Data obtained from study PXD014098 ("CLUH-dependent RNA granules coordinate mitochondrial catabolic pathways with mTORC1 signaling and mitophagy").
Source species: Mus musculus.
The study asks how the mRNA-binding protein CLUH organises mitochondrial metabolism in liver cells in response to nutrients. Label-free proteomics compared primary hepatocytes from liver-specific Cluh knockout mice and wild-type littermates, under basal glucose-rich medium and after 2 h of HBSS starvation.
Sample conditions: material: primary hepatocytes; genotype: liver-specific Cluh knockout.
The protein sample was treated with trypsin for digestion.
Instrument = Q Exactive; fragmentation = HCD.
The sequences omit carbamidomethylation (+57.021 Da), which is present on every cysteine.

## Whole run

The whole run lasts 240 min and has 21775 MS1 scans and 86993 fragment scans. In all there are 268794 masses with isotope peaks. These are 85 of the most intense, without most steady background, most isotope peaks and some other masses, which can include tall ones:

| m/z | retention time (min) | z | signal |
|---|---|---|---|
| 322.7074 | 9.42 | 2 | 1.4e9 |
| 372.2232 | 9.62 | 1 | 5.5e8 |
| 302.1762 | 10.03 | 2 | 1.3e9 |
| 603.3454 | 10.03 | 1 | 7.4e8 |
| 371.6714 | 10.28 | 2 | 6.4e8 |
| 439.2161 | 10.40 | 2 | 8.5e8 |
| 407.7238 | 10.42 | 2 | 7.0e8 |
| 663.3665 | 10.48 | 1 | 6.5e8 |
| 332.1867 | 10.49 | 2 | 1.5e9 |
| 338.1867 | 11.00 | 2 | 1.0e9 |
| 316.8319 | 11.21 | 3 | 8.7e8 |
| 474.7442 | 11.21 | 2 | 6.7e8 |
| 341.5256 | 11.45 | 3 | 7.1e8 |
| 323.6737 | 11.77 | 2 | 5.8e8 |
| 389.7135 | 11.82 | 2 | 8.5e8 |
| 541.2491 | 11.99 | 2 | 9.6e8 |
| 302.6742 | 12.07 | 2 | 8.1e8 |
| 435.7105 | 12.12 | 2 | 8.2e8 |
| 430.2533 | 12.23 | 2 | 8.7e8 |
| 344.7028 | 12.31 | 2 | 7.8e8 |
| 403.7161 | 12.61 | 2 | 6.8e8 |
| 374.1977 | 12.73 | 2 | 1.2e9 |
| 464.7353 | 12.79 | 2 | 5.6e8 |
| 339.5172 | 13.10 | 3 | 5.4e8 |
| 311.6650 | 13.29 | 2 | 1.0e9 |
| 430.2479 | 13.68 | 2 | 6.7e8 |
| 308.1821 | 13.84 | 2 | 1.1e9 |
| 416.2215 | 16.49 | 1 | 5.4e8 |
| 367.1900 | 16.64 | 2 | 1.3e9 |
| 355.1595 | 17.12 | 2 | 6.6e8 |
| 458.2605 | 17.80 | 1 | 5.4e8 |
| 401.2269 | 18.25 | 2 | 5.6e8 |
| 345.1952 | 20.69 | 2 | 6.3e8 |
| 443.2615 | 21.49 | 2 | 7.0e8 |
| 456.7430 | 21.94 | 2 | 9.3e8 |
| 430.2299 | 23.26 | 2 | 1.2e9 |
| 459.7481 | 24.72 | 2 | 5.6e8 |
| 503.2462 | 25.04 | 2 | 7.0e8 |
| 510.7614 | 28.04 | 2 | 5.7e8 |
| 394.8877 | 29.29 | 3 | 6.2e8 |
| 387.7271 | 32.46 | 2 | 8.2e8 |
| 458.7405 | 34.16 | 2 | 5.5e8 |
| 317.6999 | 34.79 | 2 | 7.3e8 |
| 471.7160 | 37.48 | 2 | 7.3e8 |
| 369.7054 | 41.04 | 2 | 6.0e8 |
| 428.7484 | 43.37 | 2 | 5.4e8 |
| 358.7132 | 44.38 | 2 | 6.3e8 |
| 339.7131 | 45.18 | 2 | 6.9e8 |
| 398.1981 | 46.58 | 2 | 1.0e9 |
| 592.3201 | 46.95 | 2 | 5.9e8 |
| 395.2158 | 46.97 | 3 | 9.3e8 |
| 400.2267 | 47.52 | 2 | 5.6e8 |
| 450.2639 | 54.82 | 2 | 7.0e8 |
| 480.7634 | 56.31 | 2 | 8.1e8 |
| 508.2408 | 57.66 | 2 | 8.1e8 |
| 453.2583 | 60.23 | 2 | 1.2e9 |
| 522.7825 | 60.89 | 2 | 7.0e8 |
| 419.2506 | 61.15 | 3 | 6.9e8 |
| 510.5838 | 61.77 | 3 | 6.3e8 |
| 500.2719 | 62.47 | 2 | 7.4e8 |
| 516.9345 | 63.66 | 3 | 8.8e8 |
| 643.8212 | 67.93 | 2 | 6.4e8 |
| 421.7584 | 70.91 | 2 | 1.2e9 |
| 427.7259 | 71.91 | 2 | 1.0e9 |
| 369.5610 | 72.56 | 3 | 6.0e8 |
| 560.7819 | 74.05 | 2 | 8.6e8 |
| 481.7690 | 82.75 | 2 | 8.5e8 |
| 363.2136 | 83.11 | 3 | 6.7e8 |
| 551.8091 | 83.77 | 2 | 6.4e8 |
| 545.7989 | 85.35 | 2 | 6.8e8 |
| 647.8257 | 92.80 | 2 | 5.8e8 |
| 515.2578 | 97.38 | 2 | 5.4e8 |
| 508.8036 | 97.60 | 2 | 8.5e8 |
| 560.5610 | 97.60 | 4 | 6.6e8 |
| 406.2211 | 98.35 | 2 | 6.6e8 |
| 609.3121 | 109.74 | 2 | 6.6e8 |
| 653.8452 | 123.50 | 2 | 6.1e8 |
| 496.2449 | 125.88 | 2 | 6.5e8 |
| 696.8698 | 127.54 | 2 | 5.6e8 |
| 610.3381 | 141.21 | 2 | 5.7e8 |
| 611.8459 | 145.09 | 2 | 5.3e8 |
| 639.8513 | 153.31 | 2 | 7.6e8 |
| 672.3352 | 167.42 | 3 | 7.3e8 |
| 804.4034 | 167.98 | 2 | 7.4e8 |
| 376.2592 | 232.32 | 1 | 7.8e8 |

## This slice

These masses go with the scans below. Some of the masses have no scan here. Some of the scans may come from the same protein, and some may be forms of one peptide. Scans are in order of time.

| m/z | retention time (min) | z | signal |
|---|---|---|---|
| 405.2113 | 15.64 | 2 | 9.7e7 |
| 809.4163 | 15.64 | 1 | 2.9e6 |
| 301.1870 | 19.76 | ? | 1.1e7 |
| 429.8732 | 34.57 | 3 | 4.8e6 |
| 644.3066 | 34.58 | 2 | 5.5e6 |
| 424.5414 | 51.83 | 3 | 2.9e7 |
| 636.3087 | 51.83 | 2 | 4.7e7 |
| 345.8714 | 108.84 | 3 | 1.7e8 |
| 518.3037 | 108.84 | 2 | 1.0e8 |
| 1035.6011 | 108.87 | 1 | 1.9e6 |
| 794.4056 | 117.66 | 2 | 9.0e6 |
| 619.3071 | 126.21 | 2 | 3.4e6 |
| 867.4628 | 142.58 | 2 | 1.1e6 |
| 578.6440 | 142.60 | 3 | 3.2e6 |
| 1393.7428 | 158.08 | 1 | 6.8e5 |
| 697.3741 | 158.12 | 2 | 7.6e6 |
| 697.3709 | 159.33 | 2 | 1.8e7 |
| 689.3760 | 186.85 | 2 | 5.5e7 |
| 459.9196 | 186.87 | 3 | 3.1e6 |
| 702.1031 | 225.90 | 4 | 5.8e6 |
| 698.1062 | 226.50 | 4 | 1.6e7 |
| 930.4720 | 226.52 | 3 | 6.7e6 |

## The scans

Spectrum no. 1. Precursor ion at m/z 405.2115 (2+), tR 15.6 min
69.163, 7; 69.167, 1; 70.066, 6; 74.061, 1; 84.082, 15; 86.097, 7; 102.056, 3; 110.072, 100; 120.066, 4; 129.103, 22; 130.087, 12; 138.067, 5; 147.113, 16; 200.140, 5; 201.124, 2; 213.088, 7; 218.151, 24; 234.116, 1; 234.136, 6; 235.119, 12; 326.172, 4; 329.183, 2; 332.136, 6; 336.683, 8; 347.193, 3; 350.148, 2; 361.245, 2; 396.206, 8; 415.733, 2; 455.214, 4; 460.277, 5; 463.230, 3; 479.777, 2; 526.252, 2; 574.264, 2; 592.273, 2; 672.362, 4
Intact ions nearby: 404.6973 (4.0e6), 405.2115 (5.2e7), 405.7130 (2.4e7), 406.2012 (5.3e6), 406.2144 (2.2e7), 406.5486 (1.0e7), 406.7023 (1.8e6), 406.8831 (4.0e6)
Labelled peaks: Imm-H (110.072); y(2)+ (218.151); y(1)-H2O+ (129.103); y(1)+ (147.113); Imm-K-NH3 (84.082); b(2)+ (235.119); y(1)-NH3+ (130.087); p-H2O++ (396.206); y(6)++ (336.683); internal PD (213.088); Imm-L/I (86.097); b(3)-H2O+ (332.136); Imm-P (70.066); y(4)+ (460.277); y(2)-H2O+ (200.140); y(6)+ (672.362); internal PDIE (455.214); internal PDI (326.172); Imm-E (102.056); y(3)+ (347.193); b(4)+ (463.230); b(5)-H2O+ (574.264); y(3)-H2O+ (329.183); y(2)-NH3+ (201.124); b(3)+ (350.148); b(5)+ (592.273); internal PDIEA (526.252)
Best hit: HPDIEAK
Conf.: 0.99
Could also be: -

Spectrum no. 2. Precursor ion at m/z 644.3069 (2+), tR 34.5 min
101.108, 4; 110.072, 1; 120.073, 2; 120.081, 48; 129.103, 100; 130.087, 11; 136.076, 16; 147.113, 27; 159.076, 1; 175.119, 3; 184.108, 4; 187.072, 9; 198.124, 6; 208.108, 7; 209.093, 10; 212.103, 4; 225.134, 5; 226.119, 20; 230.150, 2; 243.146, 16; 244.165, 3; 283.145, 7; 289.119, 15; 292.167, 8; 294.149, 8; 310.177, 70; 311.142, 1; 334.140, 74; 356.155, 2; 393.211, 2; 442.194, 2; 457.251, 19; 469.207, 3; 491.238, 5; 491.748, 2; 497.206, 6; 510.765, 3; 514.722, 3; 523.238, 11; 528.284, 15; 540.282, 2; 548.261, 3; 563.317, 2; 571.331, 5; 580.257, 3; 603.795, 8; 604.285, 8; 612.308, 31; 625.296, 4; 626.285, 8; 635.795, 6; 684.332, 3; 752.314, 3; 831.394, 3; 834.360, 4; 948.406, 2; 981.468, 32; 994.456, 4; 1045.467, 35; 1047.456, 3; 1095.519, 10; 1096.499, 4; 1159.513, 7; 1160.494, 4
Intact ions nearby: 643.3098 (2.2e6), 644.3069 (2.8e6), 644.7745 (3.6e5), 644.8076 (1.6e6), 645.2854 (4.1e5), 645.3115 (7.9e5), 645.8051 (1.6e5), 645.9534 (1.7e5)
Labelled peaks: y(1)-H2O+ (129.103); Imm-F (120.081); y(8)+ (1045.467); y(8)-CH4SO+ (981.468); p-CH4SO++ (612.308); y(1)+ (147.113); b(2)-NH3+ (226.119); b(2)+ (243.146); Imm-Y (136.076); y(8)++ (523.238); y(1)-NH3+ (130.087); y(9)-CH4SO+ (1095.519); y(4)+ (604.285); y(2)+ (294.149); y(9)+ (1159.513); p-NH3++ (635.795); b(2)-H2O+ (225.134); y(8)-CH4SO++ (491.238); a(1)+ (101.108); b(8)+ (994.456); b(7)+ (831.394); y(9)++ (580.257); b(6)+ (684.332); y(8)-NH3++ (514.722); y(9)-CH4SO++ (548.261); y(3)-CH4SO+ (393.211); y(4)-CH4SO+ (540.282); internal PNTE (442.194); y(2)-CH4SO+ (230.150); y(7)+ (948.406)
Best hit: KNPNTEFYM[+15.9949]K
Conf.: 0.99
Could also be: -

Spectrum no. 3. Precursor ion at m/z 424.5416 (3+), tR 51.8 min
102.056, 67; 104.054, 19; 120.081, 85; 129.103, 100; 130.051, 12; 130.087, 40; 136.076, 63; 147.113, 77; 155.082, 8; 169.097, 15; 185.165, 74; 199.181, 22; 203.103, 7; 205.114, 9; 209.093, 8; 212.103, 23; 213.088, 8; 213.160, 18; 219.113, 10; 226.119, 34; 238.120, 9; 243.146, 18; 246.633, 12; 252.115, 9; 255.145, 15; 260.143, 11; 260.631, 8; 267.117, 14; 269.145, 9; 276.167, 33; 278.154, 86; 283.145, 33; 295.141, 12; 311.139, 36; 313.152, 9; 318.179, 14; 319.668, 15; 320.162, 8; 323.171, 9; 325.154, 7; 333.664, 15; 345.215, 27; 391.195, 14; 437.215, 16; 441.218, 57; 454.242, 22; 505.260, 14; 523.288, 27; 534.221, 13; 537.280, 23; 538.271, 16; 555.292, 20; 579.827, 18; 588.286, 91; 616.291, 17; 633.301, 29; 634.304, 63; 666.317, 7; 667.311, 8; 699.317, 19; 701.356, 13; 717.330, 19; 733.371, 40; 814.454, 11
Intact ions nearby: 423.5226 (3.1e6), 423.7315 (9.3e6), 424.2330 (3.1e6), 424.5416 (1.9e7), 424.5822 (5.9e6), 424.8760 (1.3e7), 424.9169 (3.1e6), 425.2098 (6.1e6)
Compared with scan 2, this peptide measures about 16.00 Da lighter. Recurring here: that scan's b(2)+ and y(1)+. Shifted by that mass: scan 2's y(2)+ to 278.154, y(4)+ to 588.286.
Labelled peaks: y(1)-H2O+ (129.103); y(4)+ (588.286); y(2)+ (278.154); Imm-F (120.081); y(1)+ (147.113); Imm-E (102.056); Imm-Y (136.076); y(3)+ (441.218); y(1)-NH3+ (130.087); internal FY (311.139); b(2)-NH3+ (226.119); internal FY-CO (283.145); internal NP (212.103); b(5)-H2O+ (537.280); b(4)+ (454.242); b(5)+ (555.292); y(5)-H2O+ (699.317); Imm-M (104.054); y(5)+ (717.330); b(2)+ (243.146); b(4)-NH3+ (437.215); b(6)-H2O++ (333.664); internal PNT-H2O (295.141); y(2)-H2O+ (260.143); b(4)-NH3++ (219.113); internal PNT (313.152); b(5)-H2O++ (269.145); b(3)-NH3+ (323.171); b(6)-NH3+ (667.311); b(6)-H2O+ (666.317)
Best hit: KNPNTEFYMK
Conf.: 0.99
Could also be: -

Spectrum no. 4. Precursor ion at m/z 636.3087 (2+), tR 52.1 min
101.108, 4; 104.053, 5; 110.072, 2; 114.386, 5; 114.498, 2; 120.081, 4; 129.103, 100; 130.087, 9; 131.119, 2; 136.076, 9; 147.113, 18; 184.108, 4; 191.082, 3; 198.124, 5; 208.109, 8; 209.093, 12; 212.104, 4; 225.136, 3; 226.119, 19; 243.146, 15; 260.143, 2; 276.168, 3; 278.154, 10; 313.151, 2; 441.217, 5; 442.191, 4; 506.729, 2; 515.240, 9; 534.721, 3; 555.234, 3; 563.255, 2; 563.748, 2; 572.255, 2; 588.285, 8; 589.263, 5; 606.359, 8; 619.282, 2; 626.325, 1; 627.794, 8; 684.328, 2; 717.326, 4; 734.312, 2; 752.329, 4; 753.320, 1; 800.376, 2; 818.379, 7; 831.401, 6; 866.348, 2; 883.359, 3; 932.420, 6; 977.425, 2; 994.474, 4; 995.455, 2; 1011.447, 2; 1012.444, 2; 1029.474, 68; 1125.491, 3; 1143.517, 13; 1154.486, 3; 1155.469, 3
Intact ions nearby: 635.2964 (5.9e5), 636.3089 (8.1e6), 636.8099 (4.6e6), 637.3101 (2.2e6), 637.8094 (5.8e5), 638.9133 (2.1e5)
Same neutral mass as scan 3, in a different charge state and at about the same time. Recurring here: scan 3's b(2)+, y(1)+, y(2)+, y(3)+, y(4)+ and y(5)+.
Labelled peaks: y(1)-H2O+ (129.103); y(8)+ (1029.474); b(2)-NH3+ (226.119); y(1)+ (147.113); b(2)+ (243.146); y(9)+ (1143.517); y(2)+ (278.154); y(8)++ (515.240); Imm-Y (136.076); y(1)-NH3+ (130.087); p-NH3++ (627.794); y(4)+ (588.285); y(6)+ (818.379); y(7)+ (932.420); b(7)+ (831.401); y(3)+ (441.217); Imm-M (104.053); internal PNTEF (589.263); internal NP-CO (184.108); internal PNTEFY (752.329); a(1)+ (101.108); internal PNTE (442.191); internal NP (212.104); y(5)+ (717.326); Imm-F (120.081); b(2)-H2O+ (225.136); y(8)-NH3+ (1012.444); internal PNT (313.151); b(6)+ (684.328); y(8)-NH3++ (506.729); y(2)-H2O+ (260.143); y(9)-NH3++ (563.748); b(9)++ (563.255)
Best hit: KNPNTEFYMK
Conf.: 0.99
Could also be: -

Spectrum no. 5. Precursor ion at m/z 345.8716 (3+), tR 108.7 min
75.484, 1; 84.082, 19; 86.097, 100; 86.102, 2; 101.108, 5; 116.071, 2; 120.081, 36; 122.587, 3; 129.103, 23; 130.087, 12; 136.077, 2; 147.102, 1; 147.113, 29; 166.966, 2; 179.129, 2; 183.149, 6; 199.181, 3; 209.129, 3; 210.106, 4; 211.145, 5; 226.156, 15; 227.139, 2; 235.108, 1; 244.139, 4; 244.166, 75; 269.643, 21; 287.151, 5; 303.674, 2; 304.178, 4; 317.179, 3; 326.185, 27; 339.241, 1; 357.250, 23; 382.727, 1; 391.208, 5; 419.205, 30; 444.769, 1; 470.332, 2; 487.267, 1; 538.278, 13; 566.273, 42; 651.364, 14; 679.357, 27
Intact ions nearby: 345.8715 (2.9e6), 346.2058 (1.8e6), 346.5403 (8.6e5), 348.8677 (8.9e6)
Labelled peaks: Imm-L/I (86.097); y(2)+ (244.166); b(4)+ (566.273); Imm-F (120.081); b(3)+ (419.205); y(1)+ (147.113); b(5)+ (679.357); y(1)-H2O+ (129.103); y(3)+ (357.250); Imm-K-NH3 (84.082); y(2)-H2O+ (226.156); a(5)+ (651.364); a(4)+ (538.278); y(1)-NH3+ (130.087); internal LP-CO (183.149); internal LP (211.145); b(2)-NH3+ (287.151); a(3)+ (391.208); Imm-K (101.108); b(3)++ (210.106); b(2)+ (304.178); y(2)++ (122.587); y(4)+ (470.332); y(3)++ (179.129); y(2)-NH3+ (227.139); y(7)++ (444.769); y(3)-H2O+ (339.241)
Best hit: FRDFLLPK
Conf.: 0.99
Could also be: -

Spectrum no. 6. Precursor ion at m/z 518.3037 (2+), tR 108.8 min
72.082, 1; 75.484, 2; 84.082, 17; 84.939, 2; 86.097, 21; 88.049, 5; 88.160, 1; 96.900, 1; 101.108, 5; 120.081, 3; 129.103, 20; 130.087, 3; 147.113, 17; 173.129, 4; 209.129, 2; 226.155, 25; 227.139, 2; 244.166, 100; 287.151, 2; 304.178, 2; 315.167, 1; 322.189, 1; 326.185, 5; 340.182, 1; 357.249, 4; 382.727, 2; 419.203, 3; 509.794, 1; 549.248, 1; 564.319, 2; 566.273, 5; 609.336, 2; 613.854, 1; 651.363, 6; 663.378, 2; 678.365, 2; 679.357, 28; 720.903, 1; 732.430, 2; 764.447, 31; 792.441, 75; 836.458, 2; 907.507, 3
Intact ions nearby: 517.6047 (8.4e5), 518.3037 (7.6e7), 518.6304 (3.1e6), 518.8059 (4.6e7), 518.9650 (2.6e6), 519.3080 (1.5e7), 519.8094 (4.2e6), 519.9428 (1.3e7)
The same neutral mass as scan 5, at another charge and at about the same time. The peaks in common include scan 5's b(2)+, b(3)+, b(4)+, b(5)+, y(1)+, y(2)+ and y(3)+.
Labelled peaks: y(2)+ (244.166); b(6)+ (792.441); a(6)+ (764.447); b(5)+ (679.357); y(2)-H2O+ (226.155); Imm-L/I (86.097); y(1)-H2O+ (129.103); y(1)+ (147.113); Imm-K-NH3 (84.082); a(5)+ (651.363); b(4)+ (566.273); Imm-K (101.108); y(3)+ (357.249); b(3)+ (419.203); y(1)-NH3+ (130.087); Imm-F (120.081); b(2)-NH3+ (287.151); y(2)-NH3+ (227.139); b(2)+ (304.178); y(6)+ (732.430); b(5)++ (340.182); p-NH3++ (509.794); b(4)-NH3+ (549.248)
Best hit: FRDFLLPK
Conf.: 0.99
Could also be: -

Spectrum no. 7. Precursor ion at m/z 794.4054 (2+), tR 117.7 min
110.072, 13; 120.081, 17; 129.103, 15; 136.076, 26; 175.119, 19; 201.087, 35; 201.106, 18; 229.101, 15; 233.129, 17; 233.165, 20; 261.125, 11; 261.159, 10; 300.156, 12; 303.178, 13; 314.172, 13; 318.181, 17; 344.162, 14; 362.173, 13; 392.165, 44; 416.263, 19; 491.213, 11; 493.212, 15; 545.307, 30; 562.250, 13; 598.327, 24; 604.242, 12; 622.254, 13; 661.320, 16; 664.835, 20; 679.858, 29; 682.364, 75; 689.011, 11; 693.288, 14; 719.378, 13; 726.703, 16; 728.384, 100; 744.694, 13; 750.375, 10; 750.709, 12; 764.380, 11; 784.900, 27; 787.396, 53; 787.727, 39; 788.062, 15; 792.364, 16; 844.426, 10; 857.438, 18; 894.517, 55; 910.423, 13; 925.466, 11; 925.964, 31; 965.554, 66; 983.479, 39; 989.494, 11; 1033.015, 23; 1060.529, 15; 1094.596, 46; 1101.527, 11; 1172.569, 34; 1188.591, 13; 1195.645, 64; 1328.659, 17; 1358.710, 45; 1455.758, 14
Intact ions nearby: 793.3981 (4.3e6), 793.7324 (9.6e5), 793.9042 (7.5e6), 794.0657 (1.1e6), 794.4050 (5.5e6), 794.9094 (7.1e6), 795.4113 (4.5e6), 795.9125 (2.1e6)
Labelled peaks: y(12)++ (728.384); y(5)+ (682.364); y(8)+ (965.554); y(10)+ (1195.645); y(7)+ (894.517); y(9)+ (1094.596); y(11)+ (1358.710); b(3)+ (392.165); internal EA (201.087); y(4)+ (545.307); y(11)++ (679.858); p-H2O++ (784.900); Imm-Y (136.076); y(10)++ (598.327); y(1)+ (175.119); y(3)+ (416.263); a(2)+ (201.106); internal PY-CO (233.129); b(7)+ (792.364); internal PYTEAV (661.320); b(4)+ (493.212); b(2)+ (229.101); b(6)+ (693.288); internal PYT-H2O (344.162); y(12)+ (1455.758); internal PYTEA (562.250); Imm-H (110.072); y(12)-H2O++ (719.378); b(5)+ (622.254); internal PYT (362.173); y(2)+ (303.178); b(5)-H2O+ (604.242); internal EAV (300.156); internal PY (261.125); internal PYTE (491.213)
Best hit: MPYTEAVIHEIQR via the M+1 peak
Conf.: 0.99
Could also be: -

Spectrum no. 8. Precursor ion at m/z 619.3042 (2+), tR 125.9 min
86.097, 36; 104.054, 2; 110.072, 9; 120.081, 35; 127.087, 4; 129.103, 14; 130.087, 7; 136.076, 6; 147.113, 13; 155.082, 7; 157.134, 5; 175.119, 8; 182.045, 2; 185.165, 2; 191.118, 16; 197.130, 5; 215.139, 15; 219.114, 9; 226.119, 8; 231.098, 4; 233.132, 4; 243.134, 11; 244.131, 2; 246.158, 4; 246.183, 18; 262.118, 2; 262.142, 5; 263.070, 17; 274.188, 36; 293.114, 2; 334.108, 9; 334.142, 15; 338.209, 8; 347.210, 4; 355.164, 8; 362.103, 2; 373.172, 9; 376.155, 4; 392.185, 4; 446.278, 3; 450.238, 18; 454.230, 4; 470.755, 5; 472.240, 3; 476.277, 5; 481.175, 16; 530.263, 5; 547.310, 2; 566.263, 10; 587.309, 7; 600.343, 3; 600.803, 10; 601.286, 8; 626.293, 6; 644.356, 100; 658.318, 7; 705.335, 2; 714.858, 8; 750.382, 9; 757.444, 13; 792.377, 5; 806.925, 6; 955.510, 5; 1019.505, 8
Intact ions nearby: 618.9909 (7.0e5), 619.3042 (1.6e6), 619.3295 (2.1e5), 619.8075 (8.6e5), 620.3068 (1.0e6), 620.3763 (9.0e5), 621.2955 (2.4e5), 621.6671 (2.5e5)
Labelled peaks: y(6)+ (644.356); Imm-L/I (86.097); Imm-F (120.081); internal DM[+15.9949] (263.070); a(2)+ (191.118); b(4)+ (481.175); b(3)+ (334.142); y(7)+ (757.444); b(2)+ (219.114); internal ADM[+15.9949] (334.108); y(9)+ (1019.505); y(1)+ (175.119); p-CH4SO++ (587.309); b(5)-CH4SO+ (530.263); y(9)-CH4SO+ (955.510); internal DM[+15.9949]I (376.155); y(2)+ (246.158); y(5)+ (547.310); Imm-M (104.054)
Best hit: FADM[+15.9949]IPMGLAR
Conf.: 0.90
Could also be: -

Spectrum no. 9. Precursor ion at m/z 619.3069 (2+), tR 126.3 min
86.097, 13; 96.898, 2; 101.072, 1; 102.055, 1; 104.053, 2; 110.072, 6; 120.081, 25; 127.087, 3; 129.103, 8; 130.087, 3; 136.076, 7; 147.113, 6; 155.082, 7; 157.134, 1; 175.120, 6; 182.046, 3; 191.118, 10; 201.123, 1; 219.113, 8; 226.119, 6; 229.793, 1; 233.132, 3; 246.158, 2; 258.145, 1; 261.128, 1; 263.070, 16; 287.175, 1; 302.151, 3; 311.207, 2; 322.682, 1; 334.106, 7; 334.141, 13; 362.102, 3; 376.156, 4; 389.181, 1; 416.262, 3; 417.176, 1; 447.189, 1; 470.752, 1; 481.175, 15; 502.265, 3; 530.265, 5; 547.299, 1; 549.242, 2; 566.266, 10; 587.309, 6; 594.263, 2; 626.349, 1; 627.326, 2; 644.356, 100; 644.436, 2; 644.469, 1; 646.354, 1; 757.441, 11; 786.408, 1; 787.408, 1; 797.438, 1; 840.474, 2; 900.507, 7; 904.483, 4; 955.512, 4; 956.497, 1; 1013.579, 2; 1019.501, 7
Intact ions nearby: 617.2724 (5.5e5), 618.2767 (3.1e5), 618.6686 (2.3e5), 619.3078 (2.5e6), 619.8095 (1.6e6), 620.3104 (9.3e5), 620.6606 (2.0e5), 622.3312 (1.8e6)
The same precursor as scan 8 and at about the same time. Shared peaks include scan 8's b(3)+, b(4)+, y(1)+, y(2)+, y(5)+, y(6)+, y(7)+ and y(9)+.
Labelled peaks: y(6)+ (644.356); Imm-F (120.081); internal DM[+15.9949] (263.070); b(4)+ (481.175); Imm-L/I (86.097); b(3)+ (334.141); y(7)+ (757.441); a(5)+ (566.266); a(2)+ (191.118); b(2)+ (219.113); y(9)+ (1019.501); internal ADM[+15.9949] (334.106); p-CH4SO++ (587.309); y(1)+ (175.120); b(5)-CH4SO+ (530.265); y(8)+ (904.483); y(9)-CH4SO+ (955.512); internal DM[+15.9949]I (376.156); y(4)+ (416.262); internal M[+15.9949]I-CO (233.132); b(5)+ (594.263); y(8)-CH4SO+ (840.474); y(6)-NH3+ (627.326); y(2)+ (246.158); Imm-M (104.053); internal M[+15.9949]I (261.128); b(4)-CH4SO+ (417.176); y(5)+ (547.299); y(6)++ (322.682); internal ADM[+15.9949]I (447.189)
Best hit: FADM[+15.9949]IPMGLAR
Conf.: 0.99
Could also be: -

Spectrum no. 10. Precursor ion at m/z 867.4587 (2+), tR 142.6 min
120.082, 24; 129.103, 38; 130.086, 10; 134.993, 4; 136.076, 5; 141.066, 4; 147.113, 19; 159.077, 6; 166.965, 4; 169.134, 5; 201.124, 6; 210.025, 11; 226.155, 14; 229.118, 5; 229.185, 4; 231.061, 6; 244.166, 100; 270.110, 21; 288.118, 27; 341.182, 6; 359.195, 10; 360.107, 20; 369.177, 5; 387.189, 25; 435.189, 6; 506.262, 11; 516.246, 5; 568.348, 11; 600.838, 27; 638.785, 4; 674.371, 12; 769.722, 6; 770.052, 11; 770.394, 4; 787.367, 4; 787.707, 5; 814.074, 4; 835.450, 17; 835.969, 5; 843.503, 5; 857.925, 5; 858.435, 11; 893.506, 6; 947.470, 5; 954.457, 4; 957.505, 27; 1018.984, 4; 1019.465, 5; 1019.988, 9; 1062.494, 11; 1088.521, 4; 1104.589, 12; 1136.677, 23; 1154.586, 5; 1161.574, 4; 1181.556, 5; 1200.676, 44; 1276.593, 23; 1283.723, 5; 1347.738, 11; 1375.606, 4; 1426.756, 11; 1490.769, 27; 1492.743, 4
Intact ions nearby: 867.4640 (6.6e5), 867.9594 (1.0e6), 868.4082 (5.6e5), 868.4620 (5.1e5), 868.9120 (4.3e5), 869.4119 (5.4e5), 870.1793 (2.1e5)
Labelled peaks: y(2)+ (244.166); y(11)+ (1200.676); y(1)-H2O+ (129.103); y(11)++ (600.838); b(14)+ (1490.769); b(3)+ (288.118); b(4)+ (387.189); Imm-F (120.082); y(11)-CH4SO+ (1136.677); b(3)-H2O+ (270.110); y(1)+ (147.113); y(2)-H2O+ (226.155); y(12)++ (674.371); y(12)+ (1347.738); b(14)-CH4SO+ (1426.756); y(3)+ (359.195); y(1)-NH3+ (130.086); b(2)+ (159.077); y(3)-H2O+ (341.182); internal EV-CO (201.124); b(5)-H2O+ (516.246); b(4)-H2O+ (369.177); y(8)+ (843.503); internal EV (229.118); b(2)-H2O+ (141.066)
Best hit: GTEVFPM[+15.9949]LGSVLKDPK
Conf.: 0.99
Could also be: -

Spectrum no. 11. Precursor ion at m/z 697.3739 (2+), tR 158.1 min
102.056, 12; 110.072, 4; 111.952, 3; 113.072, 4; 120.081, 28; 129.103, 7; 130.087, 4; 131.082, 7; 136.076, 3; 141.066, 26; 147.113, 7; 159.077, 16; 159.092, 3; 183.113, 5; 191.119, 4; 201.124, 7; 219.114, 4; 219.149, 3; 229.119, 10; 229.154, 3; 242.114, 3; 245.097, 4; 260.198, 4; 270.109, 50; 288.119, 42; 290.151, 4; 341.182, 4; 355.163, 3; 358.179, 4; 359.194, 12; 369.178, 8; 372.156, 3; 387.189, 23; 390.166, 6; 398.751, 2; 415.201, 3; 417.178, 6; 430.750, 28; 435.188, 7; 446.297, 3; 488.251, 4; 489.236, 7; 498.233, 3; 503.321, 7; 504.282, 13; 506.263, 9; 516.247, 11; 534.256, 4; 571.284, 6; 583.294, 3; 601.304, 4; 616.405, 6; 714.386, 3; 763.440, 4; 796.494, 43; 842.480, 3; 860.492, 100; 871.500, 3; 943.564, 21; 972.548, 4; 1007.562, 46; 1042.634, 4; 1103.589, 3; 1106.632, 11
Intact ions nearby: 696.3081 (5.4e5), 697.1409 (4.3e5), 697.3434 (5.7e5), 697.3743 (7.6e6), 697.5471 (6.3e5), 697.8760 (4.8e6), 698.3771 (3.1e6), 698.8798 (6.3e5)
Relative to scan 10, the neutral mass is about 340.17 Da lighter. Shared peaks include that scan's b(2)+, b(3)+, b(4)+ and y(1)+. Shifted by that mass, divided by the ion's charge: that scan's y(8)+ to 503.321 (y(5)+ here), y(11)+ to 860.492 (y(8)+ here), y(11)++ to 430.750 (y(8)++ here), y(12)+ to 1007.562 (y(9)+ here), y(12)++ to 504.282 (y(9)++ here).
Labelled peaks: y(8)+ (860.492); b(3)-H2O+ (270.109); y(9)+ (1007.562); y(8)-CH4SO+ (796.494); b(3)+ (288.119); y(8)++ (430.750); Imm-F (120.081); b(2)-H2O+ (141.066); b(4)+ (387.189); y(9)-CH4SO+ (943.564); b(2)+ (159.077); y(9)++ (504.282); a(4)+ (359.194); Imm-E (102.056); b(5)-H2O+ (516.247); y(10)+ (1106.632); internal EV (229.119); a(5)+ (506.263); b(4)-H2O+ (369.178); a(2)+ (131.082); y(1)+ (147.113); y(5)+ (503.321); y(1)-H2O+ (129.103); internal EV-CO (201.124); y(6)+ (616.405); y(10)-CH4SO+ (1042.634); y(1)-NH3+ (130.087); b(5)+ (534.256); internal PM[+15.9949] (245.097); y(7)+ (763.440); internal PM[+15.9949]LGSV (601.304); internal PM[+15.9949]L (358.179); y(2)+ (260.198); internal PM[+15.9949]LG (415.201); y(8)-H2O+ (842.480); y(4)+ (446.297); y(8)-CH4SO++ (398.751)
Best hit: GTEVFPM[+15.9949]LGSVLK
Conf.: 0.99
Could also be: -

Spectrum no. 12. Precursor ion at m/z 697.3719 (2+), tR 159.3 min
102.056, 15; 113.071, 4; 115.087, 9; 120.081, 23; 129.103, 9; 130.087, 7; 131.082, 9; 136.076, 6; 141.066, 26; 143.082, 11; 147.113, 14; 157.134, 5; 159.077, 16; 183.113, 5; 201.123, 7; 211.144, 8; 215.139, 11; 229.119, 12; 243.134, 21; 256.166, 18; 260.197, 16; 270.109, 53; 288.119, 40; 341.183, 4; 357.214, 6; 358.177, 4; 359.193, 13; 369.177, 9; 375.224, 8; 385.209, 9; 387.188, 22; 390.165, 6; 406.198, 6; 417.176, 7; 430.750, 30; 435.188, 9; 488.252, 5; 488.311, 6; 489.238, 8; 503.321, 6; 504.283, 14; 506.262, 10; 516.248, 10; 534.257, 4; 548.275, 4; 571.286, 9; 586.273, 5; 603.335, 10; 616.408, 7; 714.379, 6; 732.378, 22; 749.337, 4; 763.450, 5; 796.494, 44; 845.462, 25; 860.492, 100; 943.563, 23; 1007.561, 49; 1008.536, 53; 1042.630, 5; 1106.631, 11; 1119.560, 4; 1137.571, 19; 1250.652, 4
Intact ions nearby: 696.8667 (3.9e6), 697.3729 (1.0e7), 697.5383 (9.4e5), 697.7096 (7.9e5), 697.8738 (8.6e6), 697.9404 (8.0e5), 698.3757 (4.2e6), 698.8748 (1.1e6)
Same precursor as scan 11. Shared peaks include that scan's y(2)+, y(5)+, y(6)+, y(8)+, y(8)++, y(9)+, y(9)++ and y(10)+.
Labelled peaks: y(8)+ (860.492); b(3)-H2O+ (270.109); y(9)+ (1007.561); y(8)-CH4SO+ (796.494); b(3)+ (288.119); y(8)++ (430.750); b(2)-H2O+ (141.066); y(9)-CH4SO+ (943.563); Imm-F (120.081); b(4)+ (387.188); y(2)+ (260.197); b(2)+ (159.077); Imm-E (102.056); y(9)++ (504.283); y(1)+ (147.113); a(4)+ (359.193); internal EV (229.119); y(10)+ (1106.631); b(5)-H2O+ (516.248); a(5)+ (506.262); y(1)-H2O+ (129.103); b(4)-H2O+ (369.177); a(2)+ (131.082); internal EV-CO (201.123); y(1)-NH3+ (130.087); y(6)+ (616.408); y(5)+ (503.321); internal LGSV (357.214); y(10)-CH4SO+ (1042.630); b(5)+ (534.257)
Best hit: GTEVFPM[+15.9949]LGSVLK
Conf.: 0.99
Could also be: -

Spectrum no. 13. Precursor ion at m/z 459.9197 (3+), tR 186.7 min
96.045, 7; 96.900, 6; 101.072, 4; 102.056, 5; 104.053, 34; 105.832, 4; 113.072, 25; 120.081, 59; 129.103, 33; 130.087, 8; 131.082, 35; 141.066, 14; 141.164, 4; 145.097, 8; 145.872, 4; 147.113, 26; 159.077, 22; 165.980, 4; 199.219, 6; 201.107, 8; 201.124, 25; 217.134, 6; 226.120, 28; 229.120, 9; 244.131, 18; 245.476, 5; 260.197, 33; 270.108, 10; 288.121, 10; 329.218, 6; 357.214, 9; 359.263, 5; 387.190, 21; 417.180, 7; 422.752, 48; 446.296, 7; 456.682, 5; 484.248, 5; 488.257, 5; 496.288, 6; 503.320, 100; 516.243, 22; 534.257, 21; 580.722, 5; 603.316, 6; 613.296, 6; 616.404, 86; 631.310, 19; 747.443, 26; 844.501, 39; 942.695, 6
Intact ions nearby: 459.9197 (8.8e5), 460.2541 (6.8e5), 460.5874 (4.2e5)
Relative to scan 12, the neutral mass is about 15.99 Da lighter. Recurring here: that scan's b(2)+, b(3)+, b(4)+, b(5)+, y(1)+, y(2)+, y(5)+ and y(6)+. Shifted by that mass, divided by the ion's charge: scan 12's y(8)+ to 844.501, y(8)++ to 422.752, y(9)++ to 496.288.
Labelled peaks: y(5)+ (503.320); y(6)+ (616.404); Imm-F (120.081); y(8)++ (422.752); y(8)+ (844.501); a(2)+ (131.082); Imm-M (104.053); y(2)+ (260.197); y(1)-H2O+ (129.103); internal GSV-H2O (226.120); y(1)+ (147.113); y(7)+ (747.443); internal EV-CO (201.124); b(5)-H2O+ (516.243); b(2)+ (159.077); b(5)+ (534.257); b(4)+ (387.190); b(6)+ (631.310); internal GSV (244.131); b(2)-H2O+ (141.066); b(3)-H2O+ (270.108); b(3)+ (288.121); internal EV (229.120); internal LGSV (357.214); y(1)-NH3+ (130.087); y(4)+ (446.296); y(9)++ (496.288); b(6)-H2O+ (613.296); a(6)+ (603.316); Imm-E (102.056); y(3)+ (359.263)
Best hit: GTEVFPMLGSVLK
Conf.: 0.99
Could also be: -

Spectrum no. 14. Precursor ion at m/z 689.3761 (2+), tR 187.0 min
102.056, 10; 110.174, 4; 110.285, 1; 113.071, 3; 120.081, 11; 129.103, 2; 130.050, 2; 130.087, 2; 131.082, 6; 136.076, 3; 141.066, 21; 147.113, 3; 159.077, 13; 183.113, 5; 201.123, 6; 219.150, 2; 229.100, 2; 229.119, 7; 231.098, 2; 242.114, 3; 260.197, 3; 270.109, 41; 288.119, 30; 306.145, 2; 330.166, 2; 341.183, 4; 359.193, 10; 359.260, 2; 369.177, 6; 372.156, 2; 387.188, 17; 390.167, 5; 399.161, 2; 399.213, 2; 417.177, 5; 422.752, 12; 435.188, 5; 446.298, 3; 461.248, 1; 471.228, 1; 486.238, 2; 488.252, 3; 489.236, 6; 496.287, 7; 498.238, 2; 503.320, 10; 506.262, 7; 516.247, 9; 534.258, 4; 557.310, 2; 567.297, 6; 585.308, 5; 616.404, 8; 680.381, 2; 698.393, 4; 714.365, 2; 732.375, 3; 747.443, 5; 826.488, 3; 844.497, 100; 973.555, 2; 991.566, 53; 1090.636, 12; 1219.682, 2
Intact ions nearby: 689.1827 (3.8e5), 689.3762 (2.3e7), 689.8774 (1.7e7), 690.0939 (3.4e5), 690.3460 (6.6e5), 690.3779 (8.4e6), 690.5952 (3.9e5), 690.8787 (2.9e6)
Same neutral mass as scan 13, at another charge and at about the same time. The peaks in common include that scan's y(2)+, y(4)+, y(5)+, y(6)+, y(7)+, y(8)+, y(8)++ and y(9)++.
Labelled peaks: y(8)+ (844.497); y(9)+ (991.566); b(3)-H2O+ (270.109); b(3)+ (288.119); b(2)-H2O+ (141.066); b(4)+ (387.188); b(2)+ (159.077); y(10)+ (1090.636); y(8)++ (422.752); Imm-F (120.081); a(4)+ (359.193); Imm-E (102.056); y(5)+ (503.320); b(5)-H2O+ (516.247); y(6)+ (616.404); a(5)+ (506.262); internal EV (229.119); y(9)++ (496.287); b(4)-H2O+ (369.177); a(2)+ (131.082); internal EV-CO (201.123); y(7)+ (747.443); internal PMLGSV (585.308); b(5)+ (534.258); y(1)+ (147.113); y(8)-H2O+ (826.488); y(4)+ (446.298); y(2)+ (260.197); y(11)+ (1219.682); internal TE (231.098); internal TEV (330.166); y(9)-H2O+ (973.555); internal PMLGS (486.238); internal PM (229.100); y(1)-NH3+ (130.087); y(1)-H2O+ (129.103)
Best hit: GTEVFPMLGSVLK
Conf.: 0.99
Could also be: -

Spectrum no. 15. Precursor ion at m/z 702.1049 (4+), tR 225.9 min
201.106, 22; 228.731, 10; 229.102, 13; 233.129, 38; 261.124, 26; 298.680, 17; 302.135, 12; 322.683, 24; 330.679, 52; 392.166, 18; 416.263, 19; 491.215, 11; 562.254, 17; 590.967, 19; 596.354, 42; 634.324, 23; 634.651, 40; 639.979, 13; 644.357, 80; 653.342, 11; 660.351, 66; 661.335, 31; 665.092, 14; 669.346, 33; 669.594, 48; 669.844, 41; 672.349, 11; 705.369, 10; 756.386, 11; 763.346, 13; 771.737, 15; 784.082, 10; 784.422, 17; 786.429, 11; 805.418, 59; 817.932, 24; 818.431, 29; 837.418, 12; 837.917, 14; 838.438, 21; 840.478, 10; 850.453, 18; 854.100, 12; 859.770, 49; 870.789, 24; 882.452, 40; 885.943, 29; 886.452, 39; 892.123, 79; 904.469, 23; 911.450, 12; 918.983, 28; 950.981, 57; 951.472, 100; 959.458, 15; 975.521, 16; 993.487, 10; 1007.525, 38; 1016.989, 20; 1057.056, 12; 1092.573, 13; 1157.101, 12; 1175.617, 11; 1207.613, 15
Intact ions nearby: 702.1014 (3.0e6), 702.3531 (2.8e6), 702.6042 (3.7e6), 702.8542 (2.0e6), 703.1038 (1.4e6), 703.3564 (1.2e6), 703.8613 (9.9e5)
Labelled peaks: b(16)++ (951.472); y(23)+++ (892.123); y(6)+ (660.351); y(21)+++ (805.418); y(16)++ (950.981); y(6)++ (330.679); y(22)+++ (859.770); y(23)++++ M+1 (669.594); y(6)-CH4SO+ (596.354); y(23)++++ M+2 (669.844); b(16)+++ (634.651); y(15)++ (882.452); internal PY-CO (233.129); y(17)++ (1007.525); y(23)++++ (669.346); y(14)++ M+1 (818.431); y(16)-CH4SO++ (918.983); internal PY (261.124); y(14)++ (817.932); y(8)+ (904.469); y(16)+++ (634.324); a(2)+ (201.106); b(17)++ (1016.989); y(4)+ (416.263); y(15)-CH4SO++ (850.453); b(3)+ (392.166); internal PYTEA (562.254); y(6)-CH4SO++ (298.680); y(17)-CH4SO++ (975.521); y(21)++ (1207.613); y(20)+++ (771.737); y(19)++ (1092.573); b(2)+ (229.102); y(20)++ (1157.101); y(18)++ (1057.056); internal TEA (302.135); y(21)-CH4SO++ (1175.617); internal PYTE (491.215); y(8)-CH4SO+ (840.478)
Best hit: MPYTEAVIHEIQRFADMIPM[+15.9949]GLAR
Conf.: 0.85
Could also be: MPYTEAVIHEIQRFADM[+15.9949]IPMGLAR (0.10)
The doubt is over which residue is modified.

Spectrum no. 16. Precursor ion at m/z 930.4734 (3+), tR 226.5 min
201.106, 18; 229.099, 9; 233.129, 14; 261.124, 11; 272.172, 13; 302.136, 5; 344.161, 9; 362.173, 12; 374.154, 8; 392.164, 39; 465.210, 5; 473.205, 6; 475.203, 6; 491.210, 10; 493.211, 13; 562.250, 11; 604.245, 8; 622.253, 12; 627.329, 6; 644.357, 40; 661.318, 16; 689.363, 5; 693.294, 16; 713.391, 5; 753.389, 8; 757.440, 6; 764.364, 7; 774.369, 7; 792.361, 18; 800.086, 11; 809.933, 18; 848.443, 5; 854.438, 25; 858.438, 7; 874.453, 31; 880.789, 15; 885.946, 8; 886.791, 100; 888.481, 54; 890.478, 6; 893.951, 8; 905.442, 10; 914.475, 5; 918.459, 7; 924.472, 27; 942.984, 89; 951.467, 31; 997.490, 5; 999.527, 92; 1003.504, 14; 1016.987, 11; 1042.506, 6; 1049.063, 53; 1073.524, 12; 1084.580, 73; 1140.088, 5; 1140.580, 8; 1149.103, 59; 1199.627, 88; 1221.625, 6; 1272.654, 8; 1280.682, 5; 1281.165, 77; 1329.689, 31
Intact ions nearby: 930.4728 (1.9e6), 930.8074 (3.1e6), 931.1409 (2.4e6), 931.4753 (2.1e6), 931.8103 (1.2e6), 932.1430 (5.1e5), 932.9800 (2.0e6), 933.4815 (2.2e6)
Relative to scan 15, the neutral mass is about 15.99 Da lighter. The peaks in common include scan 15's b(2)+, b(3)+, b(16)++ and b(17)++. Shifted by that mass, divided by the ion's charge: scan 15's y(6)+ to 644.357, y(8)+ to 888.481, y(14)++ to 809.933, y(15)++ to 874.453, y(16)++ to 942.984.
Labelled peaks: y(23)+++ (886.791); y(17)++ (999.527); y(16)++ (942.984); y(21)++ (1199.627); y(22)++ (1281.165); y(19)++ (1084.580); y(20)++ (1149.103); y(8)+ (888.481); y(18)++ (1049.063); y(6)+ (644.357); b(3)+ (392.164); y(23)++ (1329.689); b(16)++ (951.467); y(15)++ (874.453); p-H2O+++ (924.472); y(22)+++ (854.438); y(14)++ (809.933); a(2)+ (201.106); b(7)+ (792.361); b(6)+ (693.294); internal PYTEAV (661.318); internal PY-CO (233.129); y(9)+ (1003.504); b(4)+ (493.211); internal PYT (362.173); b(18)++ (1073.524); b(5)+ (622.253); internal PY (261.124); y(21)+++ (800.086); internal PYTEA (562.250); b(17)++ (1016.987); b(8)+ (905.442); internal PYT-H2O (344.161); b(2)+ (229.099); y(22)-NH3++ (1272.654); y(13)++ (753.389); b(5)-H2O+ (604.245); b(15)++ (893.951); y(20)-NH3++ (1140.580); b(3)-H2O+ (374.154); b(14)++ (858.438); a(7)+ (764.364); b(4)-H2O+ (475.203); y(7)+ (757.440); b(9)+ (1042.506); y(11)+ (1221.625); y(6)-NH3+ (627.329); y(12)++ (689.363); y(20)-H2O++ (1140.088); internal TEA (302.136)
Best hit: MPYTEAVIHEIQRFADMIPMGLAR
Conf.: 0.99
Could also be: -

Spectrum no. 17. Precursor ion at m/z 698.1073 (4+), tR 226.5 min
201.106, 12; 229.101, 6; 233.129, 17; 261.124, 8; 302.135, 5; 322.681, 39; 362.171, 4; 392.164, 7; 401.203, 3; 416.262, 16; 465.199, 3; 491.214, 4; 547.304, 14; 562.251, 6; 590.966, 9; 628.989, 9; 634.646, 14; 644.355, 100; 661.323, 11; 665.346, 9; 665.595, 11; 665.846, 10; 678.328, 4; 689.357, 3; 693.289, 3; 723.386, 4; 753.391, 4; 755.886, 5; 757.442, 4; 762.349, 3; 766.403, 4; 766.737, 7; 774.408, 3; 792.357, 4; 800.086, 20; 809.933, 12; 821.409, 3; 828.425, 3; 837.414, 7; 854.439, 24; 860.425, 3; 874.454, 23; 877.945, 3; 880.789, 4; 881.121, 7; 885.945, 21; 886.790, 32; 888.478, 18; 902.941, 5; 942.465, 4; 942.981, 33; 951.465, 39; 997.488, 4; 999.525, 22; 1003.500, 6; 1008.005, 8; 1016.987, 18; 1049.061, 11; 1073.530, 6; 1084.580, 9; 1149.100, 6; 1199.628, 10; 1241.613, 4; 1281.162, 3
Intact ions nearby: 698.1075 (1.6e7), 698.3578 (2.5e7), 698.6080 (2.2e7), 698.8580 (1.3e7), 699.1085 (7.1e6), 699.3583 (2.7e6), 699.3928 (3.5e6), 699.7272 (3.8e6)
Same neutral mass as scan 16, at another charge and at about the same time. Recurring here: that scan's y(18)++, y(19)++, y(20)++, y(21)++, y(21)+++, y(22)++, y(22)+++ and y(23)+++.
Labelled peaks: y(6)+ (644.355); y(6)++ (322.681); b(16)++ (951.465); y(16)++ (942.981); y(23)+++ (886.790); y(22)+++ (854.439); y(15)++ (874.454); y(17)++ (999.525); y(21)+++ (800.086); b(17)++ (1016.987); y(8)+ (888.478); internal PY-CO (233.129); y(4)+ (416.262); y(5)+ (547.304); b(16)+++ (634.646); y(14)++ (809.933); a(2)+ (201.106); y(23)++++ M+1 (665.595); y(18)++ (1049.061); internal PYTEAV (661.323); y(21)++ (1199.628); y(23)++++ M+2 (665.846); y(23)++++ (665.346); y(19)++ (1084.580); y(16)+++ (628.989); internal PY (261.124); y(20)+++ M+1 (766.737); b(3)+ (392.164); internal PYTEA (562.251); y(20)++ (1149.100); b(2)+ (229.101); b(18)++ (1073.530); y(9)+ (1003.500); internal TEA (302.135); y(20)+++ (766.403); internal PYT (362.171); y(13)++ (753.391); internal PYTE (491.214); y(19)+++ (723.386); b(17)+++ (678.328); y(7)+ (757.442); b(16)-H2O++ (942.465); b(7)+ (792.357); internal TEAV (401.203); b(6)+ (693.289); y(22)++ (1281.162); internal YTEA (465.199); y(12)++ (689.357)
Best hit: MPYTEAVIHEIQRFADMIPMGLAR
Conf.: 0.99
Could also be: -

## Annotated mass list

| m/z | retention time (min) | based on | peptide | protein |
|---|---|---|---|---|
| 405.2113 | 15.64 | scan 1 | HPDIEAK | Cyp2a5 |
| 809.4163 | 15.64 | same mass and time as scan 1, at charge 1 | HPDIEAK | Cyp2a5 |
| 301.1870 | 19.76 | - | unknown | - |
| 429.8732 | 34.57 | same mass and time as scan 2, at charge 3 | KNPNTEFYM[+15.9949]K | Cyp2a5 (or a close relative) |
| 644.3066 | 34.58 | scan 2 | KNPNTEFYM[+15.9949]K | Cyp2a5 (or a close relative) |
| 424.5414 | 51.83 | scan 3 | KNPNTEFYMK | Cyp2a5 (or a close relative) |
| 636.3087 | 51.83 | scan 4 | KNPNTEFYMK | Cyp2a5 (or a close relative) |
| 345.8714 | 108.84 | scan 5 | FRDFLLPK | Cyp2a5 (or a close relative) |
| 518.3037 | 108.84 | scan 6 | FRDFLLPK | Cyp2a5 (or a close relative) |
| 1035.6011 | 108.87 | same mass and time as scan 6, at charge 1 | FRDFLLPK | Cyp2a5 (or a close relative) |
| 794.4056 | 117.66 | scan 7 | MPYTEAVIHEIQR via the M+1 peak | Cyp2a5 (or a close relative) |
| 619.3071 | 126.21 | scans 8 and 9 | FADM[+15.9949]IPMGLAR | Cyp2a5 |
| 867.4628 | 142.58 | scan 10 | GTEVFPM[+15.9949]LGSVLKDPK | Cyp2a5 (or a close relative) |
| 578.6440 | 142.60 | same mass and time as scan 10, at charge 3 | GTEVFPM[+15.9949]LGSVLKDPK | Cyp2a5 (or a close relative) |
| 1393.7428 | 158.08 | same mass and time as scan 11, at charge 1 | GTEVFPM[+15.9949]LGSVLK | Cyp2a5 (or a close relative) |
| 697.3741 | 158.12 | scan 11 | GTEVFPM[+15.9949]LGSVLK | Cyp2a5 (or a close relative) |
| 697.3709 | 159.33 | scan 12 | GTEVFPM[+15.9949]LGSVLK | Cyp2a5 (or a close relative) |
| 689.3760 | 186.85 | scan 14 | GTEVFPMLGSVLK | Cyp2a5 (or a close relative) |
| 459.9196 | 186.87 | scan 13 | GTEVFPMLGSVLK | Cyp2a5 (or a close relative) |
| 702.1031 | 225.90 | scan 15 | MPYTEAVIHEIQRFADMIPM[+15.9949]GLAR (site uncertain) | Cyp2a5 |
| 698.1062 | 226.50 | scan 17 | MPYTEAVIHEIQRFADMIPMGLAR | Cyp2a5 |
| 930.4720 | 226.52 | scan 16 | MPYTEAVIHEIQRFADMIPMGLAR | Cyp2a5 |

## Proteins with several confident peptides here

- Scans 1, 2, 3, 4, 5, 6, 7, 8, 9, 10, 11, 12, 13, 14, 15, 16 and 17: 8 peptides of Cytochrome P450 2A5 (Cyp2a5, P20852). These scans cover residues 280-289, 320-326, 349-372 and 380-403 of its 494 residues. 5 of the peptides could also come from a close relative.